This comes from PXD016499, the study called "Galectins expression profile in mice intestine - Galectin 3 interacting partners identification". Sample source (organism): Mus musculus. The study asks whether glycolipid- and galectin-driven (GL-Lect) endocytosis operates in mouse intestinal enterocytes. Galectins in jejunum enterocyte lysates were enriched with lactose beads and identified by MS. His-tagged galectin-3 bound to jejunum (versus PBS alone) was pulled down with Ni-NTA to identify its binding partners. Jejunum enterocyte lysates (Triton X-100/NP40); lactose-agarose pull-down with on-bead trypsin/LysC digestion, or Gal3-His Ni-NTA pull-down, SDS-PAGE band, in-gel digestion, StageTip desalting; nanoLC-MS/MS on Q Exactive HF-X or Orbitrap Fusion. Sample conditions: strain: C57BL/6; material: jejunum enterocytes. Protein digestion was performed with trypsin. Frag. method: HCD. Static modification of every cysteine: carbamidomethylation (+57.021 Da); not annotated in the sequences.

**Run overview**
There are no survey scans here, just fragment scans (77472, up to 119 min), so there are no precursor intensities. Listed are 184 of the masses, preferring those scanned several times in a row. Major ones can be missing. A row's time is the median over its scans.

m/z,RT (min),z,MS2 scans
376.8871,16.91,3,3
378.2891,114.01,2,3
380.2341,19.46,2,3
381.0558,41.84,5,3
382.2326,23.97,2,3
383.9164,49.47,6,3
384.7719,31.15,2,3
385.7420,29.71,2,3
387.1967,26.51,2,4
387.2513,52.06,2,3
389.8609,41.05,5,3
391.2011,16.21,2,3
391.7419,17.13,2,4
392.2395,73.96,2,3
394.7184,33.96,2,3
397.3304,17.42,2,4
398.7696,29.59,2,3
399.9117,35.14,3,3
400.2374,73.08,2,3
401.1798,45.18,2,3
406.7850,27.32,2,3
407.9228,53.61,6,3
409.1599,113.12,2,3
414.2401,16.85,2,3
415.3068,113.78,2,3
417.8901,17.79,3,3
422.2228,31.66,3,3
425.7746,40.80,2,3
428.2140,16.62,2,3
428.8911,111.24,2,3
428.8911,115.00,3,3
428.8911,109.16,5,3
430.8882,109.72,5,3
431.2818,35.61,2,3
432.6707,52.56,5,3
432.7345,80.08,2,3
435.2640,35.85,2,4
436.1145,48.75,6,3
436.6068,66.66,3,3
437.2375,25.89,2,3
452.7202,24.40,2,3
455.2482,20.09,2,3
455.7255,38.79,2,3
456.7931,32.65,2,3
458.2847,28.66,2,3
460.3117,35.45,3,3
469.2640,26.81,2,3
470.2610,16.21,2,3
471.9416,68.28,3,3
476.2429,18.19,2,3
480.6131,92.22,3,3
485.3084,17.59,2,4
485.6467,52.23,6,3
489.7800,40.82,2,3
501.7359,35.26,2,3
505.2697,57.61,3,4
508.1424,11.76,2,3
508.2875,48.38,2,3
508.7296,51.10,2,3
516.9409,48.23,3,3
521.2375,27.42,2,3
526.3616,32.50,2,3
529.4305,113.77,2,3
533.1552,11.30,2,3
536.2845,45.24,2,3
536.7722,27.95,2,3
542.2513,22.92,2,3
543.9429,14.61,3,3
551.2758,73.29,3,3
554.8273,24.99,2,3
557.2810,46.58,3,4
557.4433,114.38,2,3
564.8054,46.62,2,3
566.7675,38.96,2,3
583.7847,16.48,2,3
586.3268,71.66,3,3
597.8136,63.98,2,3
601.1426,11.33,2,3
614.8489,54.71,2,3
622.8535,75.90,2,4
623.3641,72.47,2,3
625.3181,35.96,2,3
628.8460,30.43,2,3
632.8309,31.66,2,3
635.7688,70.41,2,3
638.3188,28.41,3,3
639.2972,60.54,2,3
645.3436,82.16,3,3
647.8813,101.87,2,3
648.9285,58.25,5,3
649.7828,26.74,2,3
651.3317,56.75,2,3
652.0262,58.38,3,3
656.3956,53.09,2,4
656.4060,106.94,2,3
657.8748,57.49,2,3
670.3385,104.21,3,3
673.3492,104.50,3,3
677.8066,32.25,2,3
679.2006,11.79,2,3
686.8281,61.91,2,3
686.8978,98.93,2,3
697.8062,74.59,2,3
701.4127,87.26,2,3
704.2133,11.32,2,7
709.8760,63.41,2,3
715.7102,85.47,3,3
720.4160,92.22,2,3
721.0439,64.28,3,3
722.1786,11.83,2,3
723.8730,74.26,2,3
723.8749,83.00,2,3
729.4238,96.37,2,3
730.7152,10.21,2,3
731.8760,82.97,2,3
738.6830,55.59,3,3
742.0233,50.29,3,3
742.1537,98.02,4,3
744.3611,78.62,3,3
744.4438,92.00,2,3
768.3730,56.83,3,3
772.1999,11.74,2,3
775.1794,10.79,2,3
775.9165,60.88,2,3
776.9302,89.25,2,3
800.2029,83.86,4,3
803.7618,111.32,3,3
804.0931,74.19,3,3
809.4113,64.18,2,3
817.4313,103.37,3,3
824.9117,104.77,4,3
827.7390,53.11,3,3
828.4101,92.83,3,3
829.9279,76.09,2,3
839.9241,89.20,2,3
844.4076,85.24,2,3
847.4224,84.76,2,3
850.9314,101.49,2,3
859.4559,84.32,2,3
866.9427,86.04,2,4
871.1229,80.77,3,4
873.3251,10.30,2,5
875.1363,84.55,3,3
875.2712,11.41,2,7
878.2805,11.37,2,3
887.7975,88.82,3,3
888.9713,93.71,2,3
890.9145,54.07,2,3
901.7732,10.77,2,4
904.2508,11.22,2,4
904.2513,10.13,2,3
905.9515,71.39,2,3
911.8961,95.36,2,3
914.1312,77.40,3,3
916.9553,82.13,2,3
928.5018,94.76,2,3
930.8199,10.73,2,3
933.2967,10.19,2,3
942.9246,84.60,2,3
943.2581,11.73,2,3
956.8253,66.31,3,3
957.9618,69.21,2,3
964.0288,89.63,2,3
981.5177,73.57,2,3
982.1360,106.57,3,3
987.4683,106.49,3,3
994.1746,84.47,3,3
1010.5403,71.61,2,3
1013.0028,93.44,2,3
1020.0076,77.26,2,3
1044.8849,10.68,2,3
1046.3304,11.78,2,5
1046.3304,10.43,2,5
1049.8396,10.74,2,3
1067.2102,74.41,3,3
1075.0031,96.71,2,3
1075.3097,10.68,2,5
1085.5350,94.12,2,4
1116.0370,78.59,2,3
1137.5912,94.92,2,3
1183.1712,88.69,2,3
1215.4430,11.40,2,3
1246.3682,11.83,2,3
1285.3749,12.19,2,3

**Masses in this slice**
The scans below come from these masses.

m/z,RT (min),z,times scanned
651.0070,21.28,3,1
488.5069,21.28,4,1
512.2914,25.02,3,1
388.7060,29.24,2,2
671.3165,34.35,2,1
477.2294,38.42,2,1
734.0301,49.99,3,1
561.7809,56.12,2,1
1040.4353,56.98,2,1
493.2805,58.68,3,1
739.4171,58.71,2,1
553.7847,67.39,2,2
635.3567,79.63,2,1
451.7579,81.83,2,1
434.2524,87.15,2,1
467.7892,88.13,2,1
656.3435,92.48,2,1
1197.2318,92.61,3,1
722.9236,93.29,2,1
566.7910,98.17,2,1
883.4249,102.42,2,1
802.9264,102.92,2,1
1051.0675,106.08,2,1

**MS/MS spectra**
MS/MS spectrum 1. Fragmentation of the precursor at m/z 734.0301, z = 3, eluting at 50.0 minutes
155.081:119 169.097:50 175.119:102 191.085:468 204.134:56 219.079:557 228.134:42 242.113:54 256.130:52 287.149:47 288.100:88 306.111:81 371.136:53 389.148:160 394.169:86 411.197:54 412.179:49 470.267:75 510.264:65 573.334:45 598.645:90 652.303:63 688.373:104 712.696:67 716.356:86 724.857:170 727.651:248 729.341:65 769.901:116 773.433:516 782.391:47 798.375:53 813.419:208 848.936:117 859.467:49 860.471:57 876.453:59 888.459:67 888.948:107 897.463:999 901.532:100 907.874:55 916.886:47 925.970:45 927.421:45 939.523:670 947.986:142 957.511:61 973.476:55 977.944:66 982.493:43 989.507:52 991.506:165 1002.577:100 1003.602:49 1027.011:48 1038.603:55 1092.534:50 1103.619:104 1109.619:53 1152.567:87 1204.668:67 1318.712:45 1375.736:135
Best match: M(ox)ASTPASYGNTTTKPMGLLSR (prob. 99%)
Assigned peaks:
mz,ion
897.46,y17²⁺
219.08,b2
773.43,y7
191.09,a2
813.42,y15²⁺
991.51,y19²⁺
389.15,b4-H2O
947.99,y18²⁺
1375.74,y13
155.08,b2-CH4SO
848.94,y16²⁺
769.90,y14²⁺
888.95,y17-NH3²⁺
688.37,y13²⁺
1103.62,y10
175.12,y1
1002.58,y9
901.53,y8
288.10,b3-H2O
306.11,b3
1204.67,y11
888.46,y17-H2O²⁺
712.70,precursor-CH4SO³⁺
242.11,b3-CH4SO
256.13,int(PAS)
169.10,int(PA)
1027.01,y20²⁺
1318.71,y12
982.49,y19-H2O²⁺

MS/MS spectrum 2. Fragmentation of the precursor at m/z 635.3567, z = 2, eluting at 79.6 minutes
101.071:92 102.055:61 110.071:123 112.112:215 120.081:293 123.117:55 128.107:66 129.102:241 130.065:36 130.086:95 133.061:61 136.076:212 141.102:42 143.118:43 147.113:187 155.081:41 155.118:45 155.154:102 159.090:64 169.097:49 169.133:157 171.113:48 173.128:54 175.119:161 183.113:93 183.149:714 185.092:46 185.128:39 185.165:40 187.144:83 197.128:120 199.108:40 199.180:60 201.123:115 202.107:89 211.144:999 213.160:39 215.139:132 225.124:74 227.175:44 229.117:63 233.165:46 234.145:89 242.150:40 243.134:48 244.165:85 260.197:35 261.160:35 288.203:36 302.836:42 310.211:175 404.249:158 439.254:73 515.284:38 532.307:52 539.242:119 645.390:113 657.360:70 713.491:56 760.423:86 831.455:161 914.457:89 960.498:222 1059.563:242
Best match: (+26)-IAVEADLQGLSK (prob. 85%)
Assigned peaks:
mz,ion
211.14,b2
183.15,a2
1059.56,y10
129.10,y1-H2O
960.50,y9
112.11,a1
147.11,y1
310.21,b3
831.46,y8
404.25,y4
201.12,int(LS)
645.39,y6
130.09,y1-NH3
183.11,int(LS-H2O)
101.07,immonium Q
234.15,y2
760.42,y7
439.25,b4
229.12,int(VE)
102.06,immonium E
173.13,int(LS-CO)
532.31,y5
171.11,int(AV)
143.12,int(AV-CO)
242.15,int(LQ)
515.28,y5-NH3

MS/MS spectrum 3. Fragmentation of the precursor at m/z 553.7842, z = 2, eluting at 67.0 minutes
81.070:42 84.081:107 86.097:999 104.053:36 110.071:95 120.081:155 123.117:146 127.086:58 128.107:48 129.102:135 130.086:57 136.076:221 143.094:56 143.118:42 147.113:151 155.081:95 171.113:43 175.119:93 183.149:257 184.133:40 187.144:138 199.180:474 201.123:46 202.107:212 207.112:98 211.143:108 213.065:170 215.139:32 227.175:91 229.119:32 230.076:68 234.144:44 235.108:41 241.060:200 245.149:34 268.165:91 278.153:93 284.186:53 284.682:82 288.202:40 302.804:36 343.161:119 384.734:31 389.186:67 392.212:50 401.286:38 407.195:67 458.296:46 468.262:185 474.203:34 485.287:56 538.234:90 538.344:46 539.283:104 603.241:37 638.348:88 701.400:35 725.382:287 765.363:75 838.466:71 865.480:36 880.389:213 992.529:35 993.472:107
Best match: ILDNLMEMK (prob. 99%)
Assigned peaks:
mz,ion
86.10,immonium L/I
199.18,a2
880.39,y7
147.11,y1
129.10,y1-H2O
343.16,int(LDN)
84.08,immonium K-NH3
993.47,y8
278.15,y2
227.18,b2
538.23,y4
765.36,y6
407.20,y3
389.19,y3-H2O
130.09,y1-NH3
104.05,immonium M
474.20,int(DNLM)

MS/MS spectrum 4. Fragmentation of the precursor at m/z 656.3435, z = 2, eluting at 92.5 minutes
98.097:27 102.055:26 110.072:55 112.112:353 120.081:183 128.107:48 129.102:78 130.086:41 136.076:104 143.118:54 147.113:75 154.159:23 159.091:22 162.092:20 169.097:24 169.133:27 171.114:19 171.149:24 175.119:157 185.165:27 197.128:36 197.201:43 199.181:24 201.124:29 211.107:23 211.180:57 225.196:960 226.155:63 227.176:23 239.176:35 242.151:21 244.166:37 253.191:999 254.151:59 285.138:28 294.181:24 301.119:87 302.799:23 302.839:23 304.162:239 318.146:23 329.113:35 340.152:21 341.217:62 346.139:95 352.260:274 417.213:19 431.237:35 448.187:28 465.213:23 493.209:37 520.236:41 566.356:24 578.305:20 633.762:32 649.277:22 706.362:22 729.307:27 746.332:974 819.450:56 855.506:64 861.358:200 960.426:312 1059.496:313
Best match: (+26)-LLVVDPETDER (prob. 85%)
Assigned peaks:
mz,ion
253.19,b2
746.33,y6
225.20,a2
112.11,a1
1059.50,y9
960.43,y8
352.26,b3
304.16,y2
861.36,y7
175.12,y1
520.24,y4
729.31,y6-NH3
102.06,immonium E
566.36,b5
649.28,y5

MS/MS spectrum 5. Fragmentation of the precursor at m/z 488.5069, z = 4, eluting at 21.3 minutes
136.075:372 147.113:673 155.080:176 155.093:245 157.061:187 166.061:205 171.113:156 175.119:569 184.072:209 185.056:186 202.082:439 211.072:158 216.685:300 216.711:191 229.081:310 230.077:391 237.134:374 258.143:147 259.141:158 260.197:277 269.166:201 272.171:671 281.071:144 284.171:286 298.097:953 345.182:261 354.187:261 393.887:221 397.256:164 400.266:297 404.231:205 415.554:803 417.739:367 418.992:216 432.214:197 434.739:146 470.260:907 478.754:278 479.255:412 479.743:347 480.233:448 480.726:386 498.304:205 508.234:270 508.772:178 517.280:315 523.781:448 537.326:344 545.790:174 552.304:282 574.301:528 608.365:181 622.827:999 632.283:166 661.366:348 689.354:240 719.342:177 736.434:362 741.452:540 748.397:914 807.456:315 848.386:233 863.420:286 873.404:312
Best match: HCPLKAPGGPEAGAAHKPR (prob. 99%)
Assigned peaks:
mz,ion
622.83,y13²⁺
298.10,b2
415.55,y13³⁺
272.17,y2
175.12,y1
574.30,y12²⁺
537.33,y4
517.28,y10²⁺
807.46,y8
400.27,y3
508.23,b4
354.19,b6²⁺
345.18,b6-H2O²⁺
689.35,b6-H2O
404.23,y8²⁺
269.17,y4²⁺
608.37,y5
508.77,y10-NH3²⁺
545.79,y11²⁺
Apparently also in the isolation window: NDSYTLHK [z=2] - y1 147.11, b2 230.08, y2 284.17, y3 397.26, y4 498.30, y5 661.37, y6 748.40, y7 863.42

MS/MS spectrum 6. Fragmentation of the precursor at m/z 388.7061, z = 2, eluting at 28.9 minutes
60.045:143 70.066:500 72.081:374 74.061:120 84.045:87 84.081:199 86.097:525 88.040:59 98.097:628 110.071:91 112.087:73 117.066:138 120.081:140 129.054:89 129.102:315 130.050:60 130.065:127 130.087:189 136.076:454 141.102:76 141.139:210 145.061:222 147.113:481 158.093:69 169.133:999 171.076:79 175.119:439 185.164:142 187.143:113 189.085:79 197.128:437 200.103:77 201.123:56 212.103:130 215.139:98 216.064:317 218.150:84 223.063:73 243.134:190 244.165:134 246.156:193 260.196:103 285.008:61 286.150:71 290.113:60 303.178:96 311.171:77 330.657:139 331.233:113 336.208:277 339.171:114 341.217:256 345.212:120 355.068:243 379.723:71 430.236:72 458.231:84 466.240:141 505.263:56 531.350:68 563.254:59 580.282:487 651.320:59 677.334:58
Best match: (+26)-GLGGFGSR (prob. 85%)
Assigned peaks:
mz,ion
169.13,a2
86.10,immonium L/I
580.28,y6
175.12,y1
197.13,b2
60.05,immonium S
466.24,y4
120.08,immonium F
84.05,b1
311.17,b4
112.09,immonium R-NH3
158.09,y1-NH3
563.25,y6-NH3

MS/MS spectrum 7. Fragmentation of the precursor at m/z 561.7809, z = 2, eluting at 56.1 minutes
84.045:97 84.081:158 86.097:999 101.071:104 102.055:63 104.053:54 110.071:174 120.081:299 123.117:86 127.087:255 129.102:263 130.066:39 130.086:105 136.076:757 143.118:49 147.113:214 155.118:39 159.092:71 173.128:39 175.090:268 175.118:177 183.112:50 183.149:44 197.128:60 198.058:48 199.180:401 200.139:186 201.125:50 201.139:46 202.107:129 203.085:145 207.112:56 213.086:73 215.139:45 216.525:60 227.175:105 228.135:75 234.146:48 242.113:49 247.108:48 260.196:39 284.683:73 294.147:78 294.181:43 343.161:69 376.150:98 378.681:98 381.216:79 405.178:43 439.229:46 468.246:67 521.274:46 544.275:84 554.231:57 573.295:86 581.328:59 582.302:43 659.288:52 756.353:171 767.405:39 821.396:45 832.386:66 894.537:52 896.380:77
Compared with scan 3, this peptide measures about 15.99 Da heavier. Recurring here: that scan's b2 and y1. Shifted by that mass: that scan's y2 to 294.15, y4 to 554.23, y7 to 896.38.
Best match: ILDNLMEM(ox)K (prob. 98%)
Assigned peaks:
mz,ion
86.10,immonium L/I
199.18,a2
129.10,y1-H2O
147.11,y1
84.08,immonium K-NH3
130.09,y1-NH3
227.18,b2
84.05,immonium E-H2O
294.15,y2
896.38,y7
343.16,int(LDN)
832.39,y7-CH4SO
102.06,immonium E
554.23,y4
104.05,immonium M
405.18,y3-H2O

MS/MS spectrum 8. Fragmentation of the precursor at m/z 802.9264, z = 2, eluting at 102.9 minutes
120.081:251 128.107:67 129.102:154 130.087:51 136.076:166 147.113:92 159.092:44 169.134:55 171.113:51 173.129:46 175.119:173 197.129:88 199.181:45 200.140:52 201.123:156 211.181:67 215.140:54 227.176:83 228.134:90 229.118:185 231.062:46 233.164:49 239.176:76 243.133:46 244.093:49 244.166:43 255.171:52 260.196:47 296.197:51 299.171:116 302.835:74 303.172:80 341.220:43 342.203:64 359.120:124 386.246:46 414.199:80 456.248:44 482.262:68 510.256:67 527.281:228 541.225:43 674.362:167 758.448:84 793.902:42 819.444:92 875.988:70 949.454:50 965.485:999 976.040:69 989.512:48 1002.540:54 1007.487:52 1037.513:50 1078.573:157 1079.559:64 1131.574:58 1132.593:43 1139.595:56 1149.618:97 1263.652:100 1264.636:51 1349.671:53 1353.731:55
Best match: DLLNALPSMFINTR (prob. 90%)
Assigned peaks:
mz,ion
965.49,y8
120.08,immonium F
527.28,b5
229.12,b2
175.12,y1
1078.57,y9
201.12,a2
299.17,int(LNA)
1263.65,y11
1149.62,y10
228.13,int(LN)
227.18,int(LL)
510.26,b5-NH3
342.20,b3
200.14,int(LN-CO)
199.18,int(LL-CO)
456.25,b4
341.22,int(LLN)
1132.59,y10-NH3

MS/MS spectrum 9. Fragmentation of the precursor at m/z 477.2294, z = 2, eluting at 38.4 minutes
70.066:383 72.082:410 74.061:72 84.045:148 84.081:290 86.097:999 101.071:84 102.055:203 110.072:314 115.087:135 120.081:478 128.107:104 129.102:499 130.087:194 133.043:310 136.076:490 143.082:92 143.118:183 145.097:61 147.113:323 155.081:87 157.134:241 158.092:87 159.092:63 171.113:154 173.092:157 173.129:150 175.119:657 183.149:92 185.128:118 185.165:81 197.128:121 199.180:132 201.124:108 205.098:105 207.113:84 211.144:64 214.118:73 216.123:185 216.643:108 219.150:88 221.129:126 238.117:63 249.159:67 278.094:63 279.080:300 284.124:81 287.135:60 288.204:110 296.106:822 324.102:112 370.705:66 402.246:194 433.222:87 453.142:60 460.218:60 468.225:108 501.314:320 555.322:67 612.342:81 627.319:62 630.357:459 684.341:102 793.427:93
Best match: CYEVNLR (prob. 99%)
Assigned peaks:
mz,ion
86.10,immonium L/I
296.11,a2
175.12,y1
136.08,immonium Y
630.36,y5
72.08,immonium V
501.31,y4
133.04,a1
102.06,immonium E
402.25,y3
84.05,immonium E-H2O
324.10,b2
288.20,y2
468.23,precursor-H2O²⁺
793.43,y6
158.09,y1-NH3
612.34,y5-H2O
214.12,int(VN)
453.14,b3

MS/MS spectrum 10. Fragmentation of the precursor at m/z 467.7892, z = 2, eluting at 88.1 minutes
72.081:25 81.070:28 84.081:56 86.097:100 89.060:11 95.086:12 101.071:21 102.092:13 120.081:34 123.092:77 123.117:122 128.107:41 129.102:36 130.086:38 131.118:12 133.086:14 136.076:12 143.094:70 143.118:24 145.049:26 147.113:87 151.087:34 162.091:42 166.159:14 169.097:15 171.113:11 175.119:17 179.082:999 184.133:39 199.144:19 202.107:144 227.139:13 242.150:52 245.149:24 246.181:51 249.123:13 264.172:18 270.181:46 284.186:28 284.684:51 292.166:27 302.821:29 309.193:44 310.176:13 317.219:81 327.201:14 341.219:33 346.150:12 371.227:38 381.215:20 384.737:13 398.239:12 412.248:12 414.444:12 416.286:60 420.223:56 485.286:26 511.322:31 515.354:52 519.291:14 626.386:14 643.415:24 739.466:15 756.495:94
Best match: KYQGLVVK (prob. 95%)
Assigned peaks:
mz,ion
86.10,immonium L/I
147.11,y1
420.22,b3
84.08,immonium K-NH3
515.35,y5
246.18,y2
130.09,y1-NH3
129.10,y1-H2O
292.17,b2
72.08,immonium V
643.42,y6
101.07,immonium Q
264.17,a2
626.39,y6-NH3
136.08,immonium Y

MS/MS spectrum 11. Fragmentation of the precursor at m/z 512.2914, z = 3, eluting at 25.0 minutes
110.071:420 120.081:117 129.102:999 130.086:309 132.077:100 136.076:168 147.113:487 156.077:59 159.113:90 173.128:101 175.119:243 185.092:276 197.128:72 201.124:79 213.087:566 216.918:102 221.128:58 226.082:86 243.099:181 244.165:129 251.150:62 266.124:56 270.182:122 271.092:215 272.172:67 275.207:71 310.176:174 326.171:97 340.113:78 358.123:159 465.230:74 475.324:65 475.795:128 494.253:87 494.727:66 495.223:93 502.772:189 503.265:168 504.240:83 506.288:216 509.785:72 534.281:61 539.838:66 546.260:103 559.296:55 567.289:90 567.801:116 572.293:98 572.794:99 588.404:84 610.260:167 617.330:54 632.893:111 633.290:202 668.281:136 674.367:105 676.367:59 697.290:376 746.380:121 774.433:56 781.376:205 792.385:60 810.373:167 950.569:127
Best match: (+26)-EDSVKPGAHLTVKK (prob. 85%)
Assigned peaks:
mz,ion
129.10,y1-H2O
147.11,y1
110.07,immonium H
130.09,y1-NH3
506.29,precursor-H2O³⁺
271.09,b2
243.10,a2
358.12,b3
475.80,y9²⁺
950.57,y9
632.89,y12²⁺
572.79,b11-NH3²⁺
572.29,b11-H2O²⁺
588.40,y5
340.11,b3-H2O
465.23,b9-H2O²⁺
275.21,y2
539.84,y10²⁺
475.32,y4
792.39,b8-H2O
266.12,int(GAH)

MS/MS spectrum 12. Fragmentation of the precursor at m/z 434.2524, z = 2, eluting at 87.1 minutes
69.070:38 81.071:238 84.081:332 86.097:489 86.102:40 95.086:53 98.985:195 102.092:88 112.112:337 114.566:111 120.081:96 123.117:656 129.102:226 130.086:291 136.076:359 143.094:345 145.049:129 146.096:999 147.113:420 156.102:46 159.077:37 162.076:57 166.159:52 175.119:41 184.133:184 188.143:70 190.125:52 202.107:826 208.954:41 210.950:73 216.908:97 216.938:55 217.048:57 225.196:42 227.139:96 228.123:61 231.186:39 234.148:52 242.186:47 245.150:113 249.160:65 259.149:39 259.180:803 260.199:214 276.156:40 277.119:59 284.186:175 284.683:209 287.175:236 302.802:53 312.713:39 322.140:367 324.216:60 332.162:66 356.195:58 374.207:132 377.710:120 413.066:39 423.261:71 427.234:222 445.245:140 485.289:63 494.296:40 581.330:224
Best match: not identified

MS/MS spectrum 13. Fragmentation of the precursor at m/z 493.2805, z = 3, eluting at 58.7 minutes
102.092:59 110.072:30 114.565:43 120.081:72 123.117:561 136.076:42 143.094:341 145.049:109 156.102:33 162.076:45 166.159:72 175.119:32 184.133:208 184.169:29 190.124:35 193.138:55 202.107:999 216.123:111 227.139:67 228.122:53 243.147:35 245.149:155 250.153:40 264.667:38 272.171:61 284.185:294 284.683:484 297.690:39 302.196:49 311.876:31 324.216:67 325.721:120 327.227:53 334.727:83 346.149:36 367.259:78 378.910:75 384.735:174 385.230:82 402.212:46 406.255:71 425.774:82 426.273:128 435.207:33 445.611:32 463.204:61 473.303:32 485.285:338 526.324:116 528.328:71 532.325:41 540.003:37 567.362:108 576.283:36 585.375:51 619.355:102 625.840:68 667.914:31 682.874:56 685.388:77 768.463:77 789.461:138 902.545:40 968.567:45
Best match: LPNNHIGISFIPR (prob. 90%)
Assigned peaks:
mz,ion
789.46,y7
619.36,y5
120.08,immonium F
625.84,y11-NH3²⁺
272.17,y2
682.87,y12²⁺
532.33,y4
902.55,y8
576.28,b5
175.12,y1
110.07,immonium H

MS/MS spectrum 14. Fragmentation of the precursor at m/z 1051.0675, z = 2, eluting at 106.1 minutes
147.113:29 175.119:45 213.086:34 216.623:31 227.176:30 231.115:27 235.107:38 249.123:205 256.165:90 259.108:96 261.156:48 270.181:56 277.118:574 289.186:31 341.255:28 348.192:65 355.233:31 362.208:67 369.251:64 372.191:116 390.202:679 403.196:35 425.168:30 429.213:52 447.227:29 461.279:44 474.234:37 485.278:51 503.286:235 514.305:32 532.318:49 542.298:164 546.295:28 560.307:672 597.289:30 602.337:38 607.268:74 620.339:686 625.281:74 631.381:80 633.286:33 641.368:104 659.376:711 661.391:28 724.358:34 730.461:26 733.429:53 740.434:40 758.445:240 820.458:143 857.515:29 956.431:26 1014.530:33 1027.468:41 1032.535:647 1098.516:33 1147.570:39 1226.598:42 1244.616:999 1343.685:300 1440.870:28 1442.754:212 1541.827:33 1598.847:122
Best match: (ac)-SFLIGVVVPDPDSLPSFAAK (prob. 85%)
Assigned peaks:
mz,ion
1244.62,y12
659.38,b6
620.34,y6
390.20,b3
560.31,b5
1032.54,y10
277.12,b2
1343.69,y13
758.45,b7
503.29,b4
1442.75,y14
249.12,a2
542.30,b5-H2O
820.46,y8
1598.85,y16
372.19,b3-H2O
641.37,b6-H2O
259.11,b2-H2O
256.17,int(GVV)
631.38,a6
625.28,int(PDPDSL)
362.21,a3
369.25,int(IGVV)
270.18,int(IGV)
733.43,y7
485.28,b4-H2O
1226.60,y12-H2O
740.43,b7-H2O
1147.57,y11
602.34,y6-H2O
235.11,int(SF)
474.23,int(PSFAA)
403.20,int(PSFA)
213.09,int(PD)
1014.53,y10-H2O
1541.83,y15
289.19,y3
355.23,int(GVVV)
425.17,int(PDPD)
227.18,int(LI)
597.29,int(PDSLPS)
147.11,y1
857.52,b8

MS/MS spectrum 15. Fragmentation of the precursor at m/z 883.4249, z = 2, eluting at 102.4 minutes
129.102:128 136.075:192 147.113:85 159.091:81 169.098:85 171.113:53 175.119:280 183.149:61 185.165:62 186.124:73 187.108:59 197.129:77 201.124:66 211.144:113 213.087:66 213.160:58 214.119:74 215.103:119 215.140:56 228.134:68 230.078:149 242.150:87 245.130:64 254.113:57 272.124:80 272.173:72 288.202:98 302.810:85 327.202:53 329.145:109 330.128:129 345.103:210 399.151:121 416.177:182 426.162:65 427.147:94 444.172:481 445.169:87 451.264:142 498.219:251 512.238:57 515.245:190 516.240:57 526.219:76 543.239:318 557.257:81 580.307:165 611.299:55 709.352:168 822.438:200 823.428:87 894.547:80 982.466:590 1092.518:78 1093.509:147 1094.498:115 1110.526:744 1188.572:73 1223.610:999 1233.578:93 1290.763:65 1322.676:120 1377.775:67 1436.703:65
Best match: VDDNVLQCLEEYLR (prob. 99%)
Assigned peaks:
mz,ion
1223.61,y9
1110.53,y8
982.47,y7
444.17,b4
543.24,b5
175.12,y1
345.10,int(DDN)
822.44,y6
136.08,immonium Y
515.25,a5
416.18,a4
709.35,y5
580.31,y4
230.08,int(DN)
451.26,y3
330.13,b3
1322.68,y10
215.10,b2
329.15,int(DNV)
288.20,y2
427.15,b4-NH3
242.15,int(LQ)
1092.52,y8-H2O
526.22,b5-NH3
214.12,int(NV)
186.12,int(NV-CO)
426.16,b4-H2O
185.17,int(VL-CO)
187.11,a2
213.16,int(VL)
327.20,int(NVL)

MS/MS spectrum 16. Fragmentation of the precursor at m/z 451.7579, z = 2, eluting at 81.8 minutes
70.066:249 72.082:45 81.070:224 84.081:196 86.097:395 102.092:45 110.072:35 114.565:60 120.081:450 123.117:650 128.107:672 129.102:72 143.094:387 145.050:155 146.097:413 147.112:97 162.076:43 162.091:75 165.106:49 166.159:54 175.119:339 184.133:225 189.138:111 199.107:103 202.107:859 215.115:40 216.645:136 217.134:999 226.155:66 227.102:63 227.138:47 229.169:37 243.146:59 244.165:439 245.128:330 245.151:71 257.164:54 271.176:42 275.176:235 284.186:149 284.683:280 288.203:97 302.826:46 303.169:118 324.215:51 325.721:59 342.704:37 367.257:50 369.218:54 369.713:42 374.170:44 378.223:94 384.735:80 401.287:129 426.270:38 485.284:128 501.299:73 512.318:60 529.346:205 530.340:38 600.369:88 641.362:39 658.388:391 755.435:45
Best match: unidentified

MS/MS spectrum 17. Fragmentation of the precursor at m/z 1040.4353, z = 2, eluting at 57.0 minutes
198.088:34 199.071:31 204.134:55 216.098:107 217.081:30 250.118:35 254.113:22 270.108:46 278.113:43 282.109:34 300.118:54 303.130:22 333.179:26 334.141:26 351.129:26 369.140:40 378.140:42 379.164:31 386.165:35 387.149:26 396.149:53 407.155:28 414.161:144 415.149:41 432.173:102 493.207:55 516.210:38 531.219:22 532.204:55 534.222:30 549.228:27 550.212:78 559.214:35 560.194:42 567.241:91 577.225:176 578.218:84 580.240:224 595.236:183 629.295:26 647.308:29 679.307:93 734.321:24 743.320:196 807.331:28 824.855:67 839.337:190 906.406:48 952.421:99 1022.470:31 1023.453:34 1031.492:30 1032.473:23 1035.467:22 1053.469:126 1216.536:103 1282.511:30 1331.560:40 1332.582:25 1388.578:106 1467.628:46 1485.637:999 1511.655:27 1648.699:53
Best match: ESTNYPGDYTLCVSCEGK (prob. 99%)
Assigned peaks:
mz,ion
1485.64,y13
580.24,y5
743.32,y13²⁺
839.34,y7
595.24,b5
577.23,b5-H2O
414.16,b4-H2O
1053.47,y9
216.10,int(TN)
1388.58,y12
1216.54,y10
432.17,b4
952.42,y8
679.31,y6
567.24,a5
824.86,y14²⁺
493.21,y4
204.13,y2
300.12,b3-H2O
1648.70,y14
1467.63,y13-H2O
270.11,int(PGD)
278.11,int(NY)
415.15,b4-NH3
1331.56,y11
250.12,int(NY-CO)
198.09,int(TN-H2O)
199.07,b2-H2O
379.16,int(TNY)
217.08,b2
534.22,int(PGDYT)
647.31,int(PGDYTL)
333.18,y3
734.32,y13-H2O²⁺
1035.47,y9-H2O
303.13,int(STN)

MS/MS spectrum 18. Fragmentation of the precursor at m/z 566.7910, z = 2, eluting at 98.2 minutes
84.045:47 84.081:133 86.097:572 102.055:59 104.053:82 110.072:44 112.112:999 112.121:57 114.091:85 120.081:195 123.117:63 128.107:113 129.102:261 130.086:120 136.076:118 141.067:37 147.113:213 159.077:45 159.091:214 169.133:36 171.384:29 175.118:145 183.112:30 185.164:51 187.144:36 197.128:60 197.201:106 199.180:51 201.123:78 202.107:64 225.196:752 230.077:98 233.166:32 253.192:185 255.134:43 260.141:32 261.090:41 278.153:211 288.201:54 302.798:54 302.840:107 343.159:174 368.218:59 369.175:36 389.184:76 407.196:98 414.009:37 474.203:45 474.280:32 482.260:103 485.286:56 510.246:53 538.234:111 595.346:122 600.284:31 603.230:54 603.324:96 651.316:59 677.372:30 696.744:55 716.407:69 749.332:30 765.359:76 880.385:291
Relative to scan 3, this peptide measures about 26.01 Da heavier. Shared peaks include scan 3's y1, y2, y3, y4, y6 and y7. Shifted by that mass: scan 3's b2 to 253.19.
Best match: (+26)-ILDNLMEMK (prob. 85%)
Assigned peaks:
mz,ion
112.11,a1
225.20,a2
86.10,immonium L/I
880.39,y7
129.10,y1-H2O
147.11,y1
278.15,y2
253.19,b2
343.16,int(LDN)
84.08,immonium K-NH3
595.35,b5
130.09,y1-NH3
538.23,y4
482.26,b4
230.08,int(DN)
407.20,y3
104.05,immonium M
765.36,y6
389.18,y3-H2O
651.32,y5
368.22,b3
102.06,immonium E
84.05,immonium E-H2O
474.20,int(DNLM)
261.09,int(ME)
260.14,y2-H2O

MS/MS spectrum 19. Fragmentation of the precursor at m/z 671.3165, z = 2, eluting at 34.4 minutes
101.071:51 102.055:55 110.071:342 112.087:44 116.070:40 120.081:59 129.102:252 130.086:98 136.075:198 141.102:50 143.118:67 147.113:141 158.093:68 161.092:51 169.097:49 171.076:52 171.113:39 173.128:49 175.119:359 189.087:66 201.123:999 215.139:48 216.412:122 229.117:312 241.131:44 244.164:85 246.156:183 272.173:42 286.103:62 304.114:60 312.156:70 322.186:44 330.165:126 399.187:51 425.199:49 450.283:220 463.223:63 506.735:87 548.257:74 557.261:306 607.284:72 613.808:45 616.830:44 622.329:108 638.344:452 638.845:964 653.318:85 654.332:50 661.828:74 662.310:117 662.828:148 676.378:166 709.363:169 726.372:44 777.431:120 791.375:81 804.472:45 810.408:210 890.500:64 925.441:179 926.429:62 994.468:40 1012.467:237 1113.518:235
Best match: DITSDTSGDFRK (prob. 99%)
Assigned peaks:
mz,ion
201.12,a2
229.12,b2
557.26,y10²⁺
129.10,y1-H2O
1012.47,y9
1113.52,y10
450.28,y3
810.41,y7
925.44,y8
709.36,y6
147.11,y1
330.17,b3
662.31,precursor-H2O²⁺
622.33,y5
130.09,y1-NH3
506.74,y9²⁺
548.26,y10-H2O²⁺
312.16,b3-H2O
189.09,int(TS)
463.22,y8²⁺
286.10,int(TSD-H2O)
304.11,int(TSD)
120.08,immonium F
171.08,int(TS-H2O)
399.19,b4-H2O
161.09,int(TS-CO)
215.14,int(IT)
613.81,y11²⁺
112.09,immonium R-NH3
994.47,y9-H2O

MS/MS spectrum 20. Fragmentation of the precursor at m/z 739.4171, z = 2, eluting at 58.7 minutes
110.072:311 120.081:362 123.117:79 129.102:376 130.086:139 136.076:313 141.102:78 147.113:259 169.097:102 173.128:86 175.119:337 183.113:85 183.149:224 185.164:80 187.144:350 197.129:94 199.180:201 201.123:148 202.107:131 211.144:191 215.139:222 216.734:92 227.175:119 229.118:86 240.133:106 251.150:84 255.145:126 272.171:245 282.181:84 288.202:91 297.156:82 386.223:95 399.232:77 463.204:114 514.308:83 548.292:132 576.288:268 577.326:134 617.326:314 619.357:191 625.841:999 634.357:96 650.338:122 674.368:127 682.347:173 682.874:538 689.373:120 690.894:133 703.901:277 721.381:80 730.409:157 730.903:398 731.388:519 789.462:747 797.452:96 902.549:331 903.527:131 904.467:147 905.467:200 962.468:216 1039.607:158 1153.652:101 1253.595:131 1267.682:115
Same neutral mass as scan 13, at another charge and at about the same time. Recurring here: scan 13's b5, y1, y2, y5, y7, y8 and y12²⁺.
Best match: LPNNHIGISFIPR (prob. 99%)
Assigned peaks:
mz,ion
625.84,y11-NH3²⁺
789.46,y7
682.87,y12²⁺
730.90,precursor-NH3²⁺
120.08,immonium F
175.12,y1
902.55,y8
110.07,immonium H
576.29,b5
272.17,y2
183.15,a2
211.14,b2
619.36,y5
1039.61,y9
730.41,precursor-H2O²⁺
201.12,int(IS)
577.33,y10²⁺
548.29,a5
674.37,y12-NH3²⁺
255.15,y2-NH3
689.37,b6
1267.68,y11
463.20,int(PNNH)
1153.65,y10
634.36,y11²⁺
386.22,y7-H2O²⁺
173.13,int(IS-CO)
183.11,int(IS-H2O)
251.15,int(HI)

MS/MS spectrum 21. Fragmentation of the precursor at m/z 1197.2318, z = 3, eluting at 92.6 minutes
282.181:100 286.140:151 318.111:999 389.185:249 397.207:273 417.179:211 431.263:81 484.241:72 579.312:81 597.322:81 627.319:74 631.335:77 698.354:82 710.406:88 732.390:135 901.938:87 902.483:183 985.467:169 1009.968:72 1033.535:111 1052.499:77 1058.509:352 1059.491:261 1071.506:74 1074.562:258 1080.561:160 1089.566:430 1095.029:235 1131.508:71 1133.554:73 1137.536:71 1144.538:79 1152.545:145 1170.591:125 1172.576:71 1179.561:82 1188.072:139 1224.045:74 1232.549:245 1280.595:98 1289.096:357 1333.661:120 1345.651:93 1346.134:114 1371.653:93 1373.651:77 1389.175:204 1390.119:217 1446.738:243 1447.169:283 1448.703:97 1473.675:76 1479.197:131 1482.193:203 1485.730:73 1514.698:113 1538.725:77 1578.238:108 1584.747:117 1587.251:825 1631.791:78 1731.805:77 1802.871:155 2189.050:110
Best match: MGEVPLADSILCDGLTDAFHNYHMGITAENVAK (prob. 99%)
Assigned peaks:
mz,ion
318.11,b3
1587.25,y29²⁺
1289.10,y23²⁺
397.21,int(PLAD)
389.19,a4
1232.55,y22²⁺
1095.03,y20²⁺
417.18,b4
1389.18,y25²⁺
1482.19,y27²⁺
902.48,y9
1802.87,y16
286.14,int(GEV)
1152.55,y21²⁺
732.39,y7
1170.59,y11
1333.66,y12
1584.75,y14
1033.54,y10
2189.05,y20
1578.24,y29-H2O²⁺
282.18,int(PLA)
1280.60,y23-NH3²⁺
1345.65,y24²⁺
901.94,y16²⁺
698.35,b7
597.32,int(PLADSI)
431.26,y4
1731.81,y15
631.34,y6
1538.73,y28²⁺
1473.68,y27-NH3²⁺
627.32,b6
1224.05,y22-NH3²⁺
1009.97,y18²⁺
484.24,int(PLADS)

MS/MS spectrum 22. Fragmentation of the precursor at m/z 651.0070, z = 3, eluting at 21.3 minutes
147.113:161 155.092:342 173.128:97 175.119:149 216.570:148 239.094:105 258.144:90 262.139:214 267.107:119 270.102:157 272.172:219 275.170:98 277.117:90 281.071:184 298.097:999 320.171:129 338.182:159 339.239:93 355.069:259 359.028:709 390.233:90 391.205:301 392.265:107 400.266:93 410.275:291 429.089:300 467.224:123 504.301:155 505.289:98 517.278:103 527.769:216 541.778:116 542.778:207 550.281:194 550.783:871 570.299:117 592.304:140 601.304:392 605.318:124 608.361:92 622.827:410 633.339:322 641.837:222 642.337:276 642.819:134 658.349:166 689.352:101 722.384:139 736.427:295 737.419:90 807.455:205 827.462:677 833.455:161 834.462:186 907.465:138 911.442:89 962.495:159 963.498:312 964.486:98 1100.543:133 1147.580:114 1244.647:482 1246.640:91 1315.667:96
Same neutral mass as scan 5, at another charge and at about the same time. The peaks in common include scan 5's b2, y1, y2, y3, y5, y8, y10²⁺ and y13²⁺.
Best match: HCPLKAPGGPEAGAAHKPR (prob. 99%)
Assigned peaks:
mz,ion
298.10,b2
827.46,y17²⁺
1244.65,y13
622.83,y13²⁺
736.43,y7
410.28,int(PLKA)
272.17,y2
807.46,y8
658.35,y14²⁺
270.10,a2
175.12,y1
722.38,y15²⁺
907.47,y18²⁺
605.32,y18³⁺
1147.58,y12
517.28,y10²⁺
689.35,b6-H2O
400.27,y3
339.24,int(PLK)
608.36,y5
Apparently also in the isolation window: VTHELQAMKDK [z=2] - y1 147.11, y2 262.14, b3 338.18, y3 390.23, b4 467.22, y7 833.46, y8 962.50

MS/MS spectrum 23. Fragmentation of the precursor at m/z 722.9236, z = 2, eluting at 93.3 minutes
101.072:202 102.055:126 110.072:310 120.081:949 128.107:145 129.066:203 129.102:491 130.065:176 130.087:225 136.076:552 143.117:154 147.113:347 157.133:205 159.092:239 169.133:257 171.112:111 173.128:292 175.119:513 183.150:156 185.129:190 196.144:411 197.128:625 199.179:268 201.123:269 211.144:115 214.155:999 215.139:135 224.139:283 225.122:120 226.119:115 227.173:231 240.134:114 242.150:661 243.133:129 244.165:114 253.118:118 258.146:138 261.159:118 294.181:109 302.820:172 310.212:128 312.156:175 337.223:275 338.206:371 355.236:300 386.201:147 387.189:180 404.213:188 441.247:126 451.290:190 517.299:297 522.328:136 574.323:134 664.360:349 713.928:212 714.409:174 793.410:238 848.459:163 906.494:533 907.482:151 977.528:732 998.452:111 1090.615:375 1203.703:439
Best match: QILLALEFLQEK (prob. 99%)
Assigned peaks:
mz,ion
214.16,a2
120.08,immonium F
977.53,y8
242.15,b2
906.49,y7
129.10,y1-H2O
1203.70,y10
1090.62,y9
338.21,b3-NH3
664.36,y5
147.11,y1
355.24,b3
517.30,y4
224.14,b2-H2O
337.22,b3-H2O
199.18,int(IL-CO)
793.41,y6
227.17,int(IL)
130.09,y1-NH3
713.93,precursor-H2O²⁺
157.13,int(LA-CO)
101.07,a1
185.13,int(LA)
451.29,b4-NH3
404.21,y3
387.19,y3-NH3
714.41,precursor-NH3²⁺
386.20,y3-H2O
258.15,y2-H2O
522.33,b5-NH3
215.14,int(LE-CO)
243.13,int(LE)
102.06,immonium E
225.12,b2-NH3
261.16,int(FL)

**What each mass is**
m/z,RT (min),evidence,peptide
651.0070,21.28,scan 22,HCPLKAPGGPEAGAAHKPR
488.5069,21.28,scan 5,HCPLKAPGGPEAGAAHKPR
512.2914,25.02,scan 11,(+26)-EDSVKPGAHLTVKK
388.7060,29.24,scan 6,(+26)-GLGGFGSR
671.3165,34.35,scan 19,DITSDTSGDFRK
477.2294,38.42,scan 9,CYEVNLR
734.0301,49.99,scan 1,M(ox)ASTPASYGNTTTKPMGLLSR
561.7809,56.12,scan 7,ILDNLMEM(ox)K
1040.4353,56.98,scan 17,ESTNYPGDYTLCVSCEGK
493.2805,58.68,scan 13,LPNNHIGISFIPR
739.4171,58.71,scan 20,LPNNHIGISFIPR
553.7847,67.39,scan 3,ILDNLMEMK
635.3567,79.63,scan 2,(+26)-IAVEADLQGLSK
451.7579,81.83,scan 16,not assigned
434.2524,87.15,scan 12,not assigned
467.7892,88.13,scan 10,KYQGLVVK
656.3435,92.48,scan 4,(+26)-LLVVDPETDER
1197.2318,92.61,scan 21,MGEVPLADSILCDGLTDAFHNYHMGITAENVAK
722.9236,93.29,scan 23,QILLALEFLQEK
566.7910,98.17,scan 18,(+26)-ILDNLMEMK
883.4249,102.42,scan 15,VDDNVLQCLEEYLR
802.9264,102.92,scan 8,DLLNALPSMFINTR
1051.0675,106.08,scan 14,(ac)-SFLIGVVVPDPDSLPSFAAK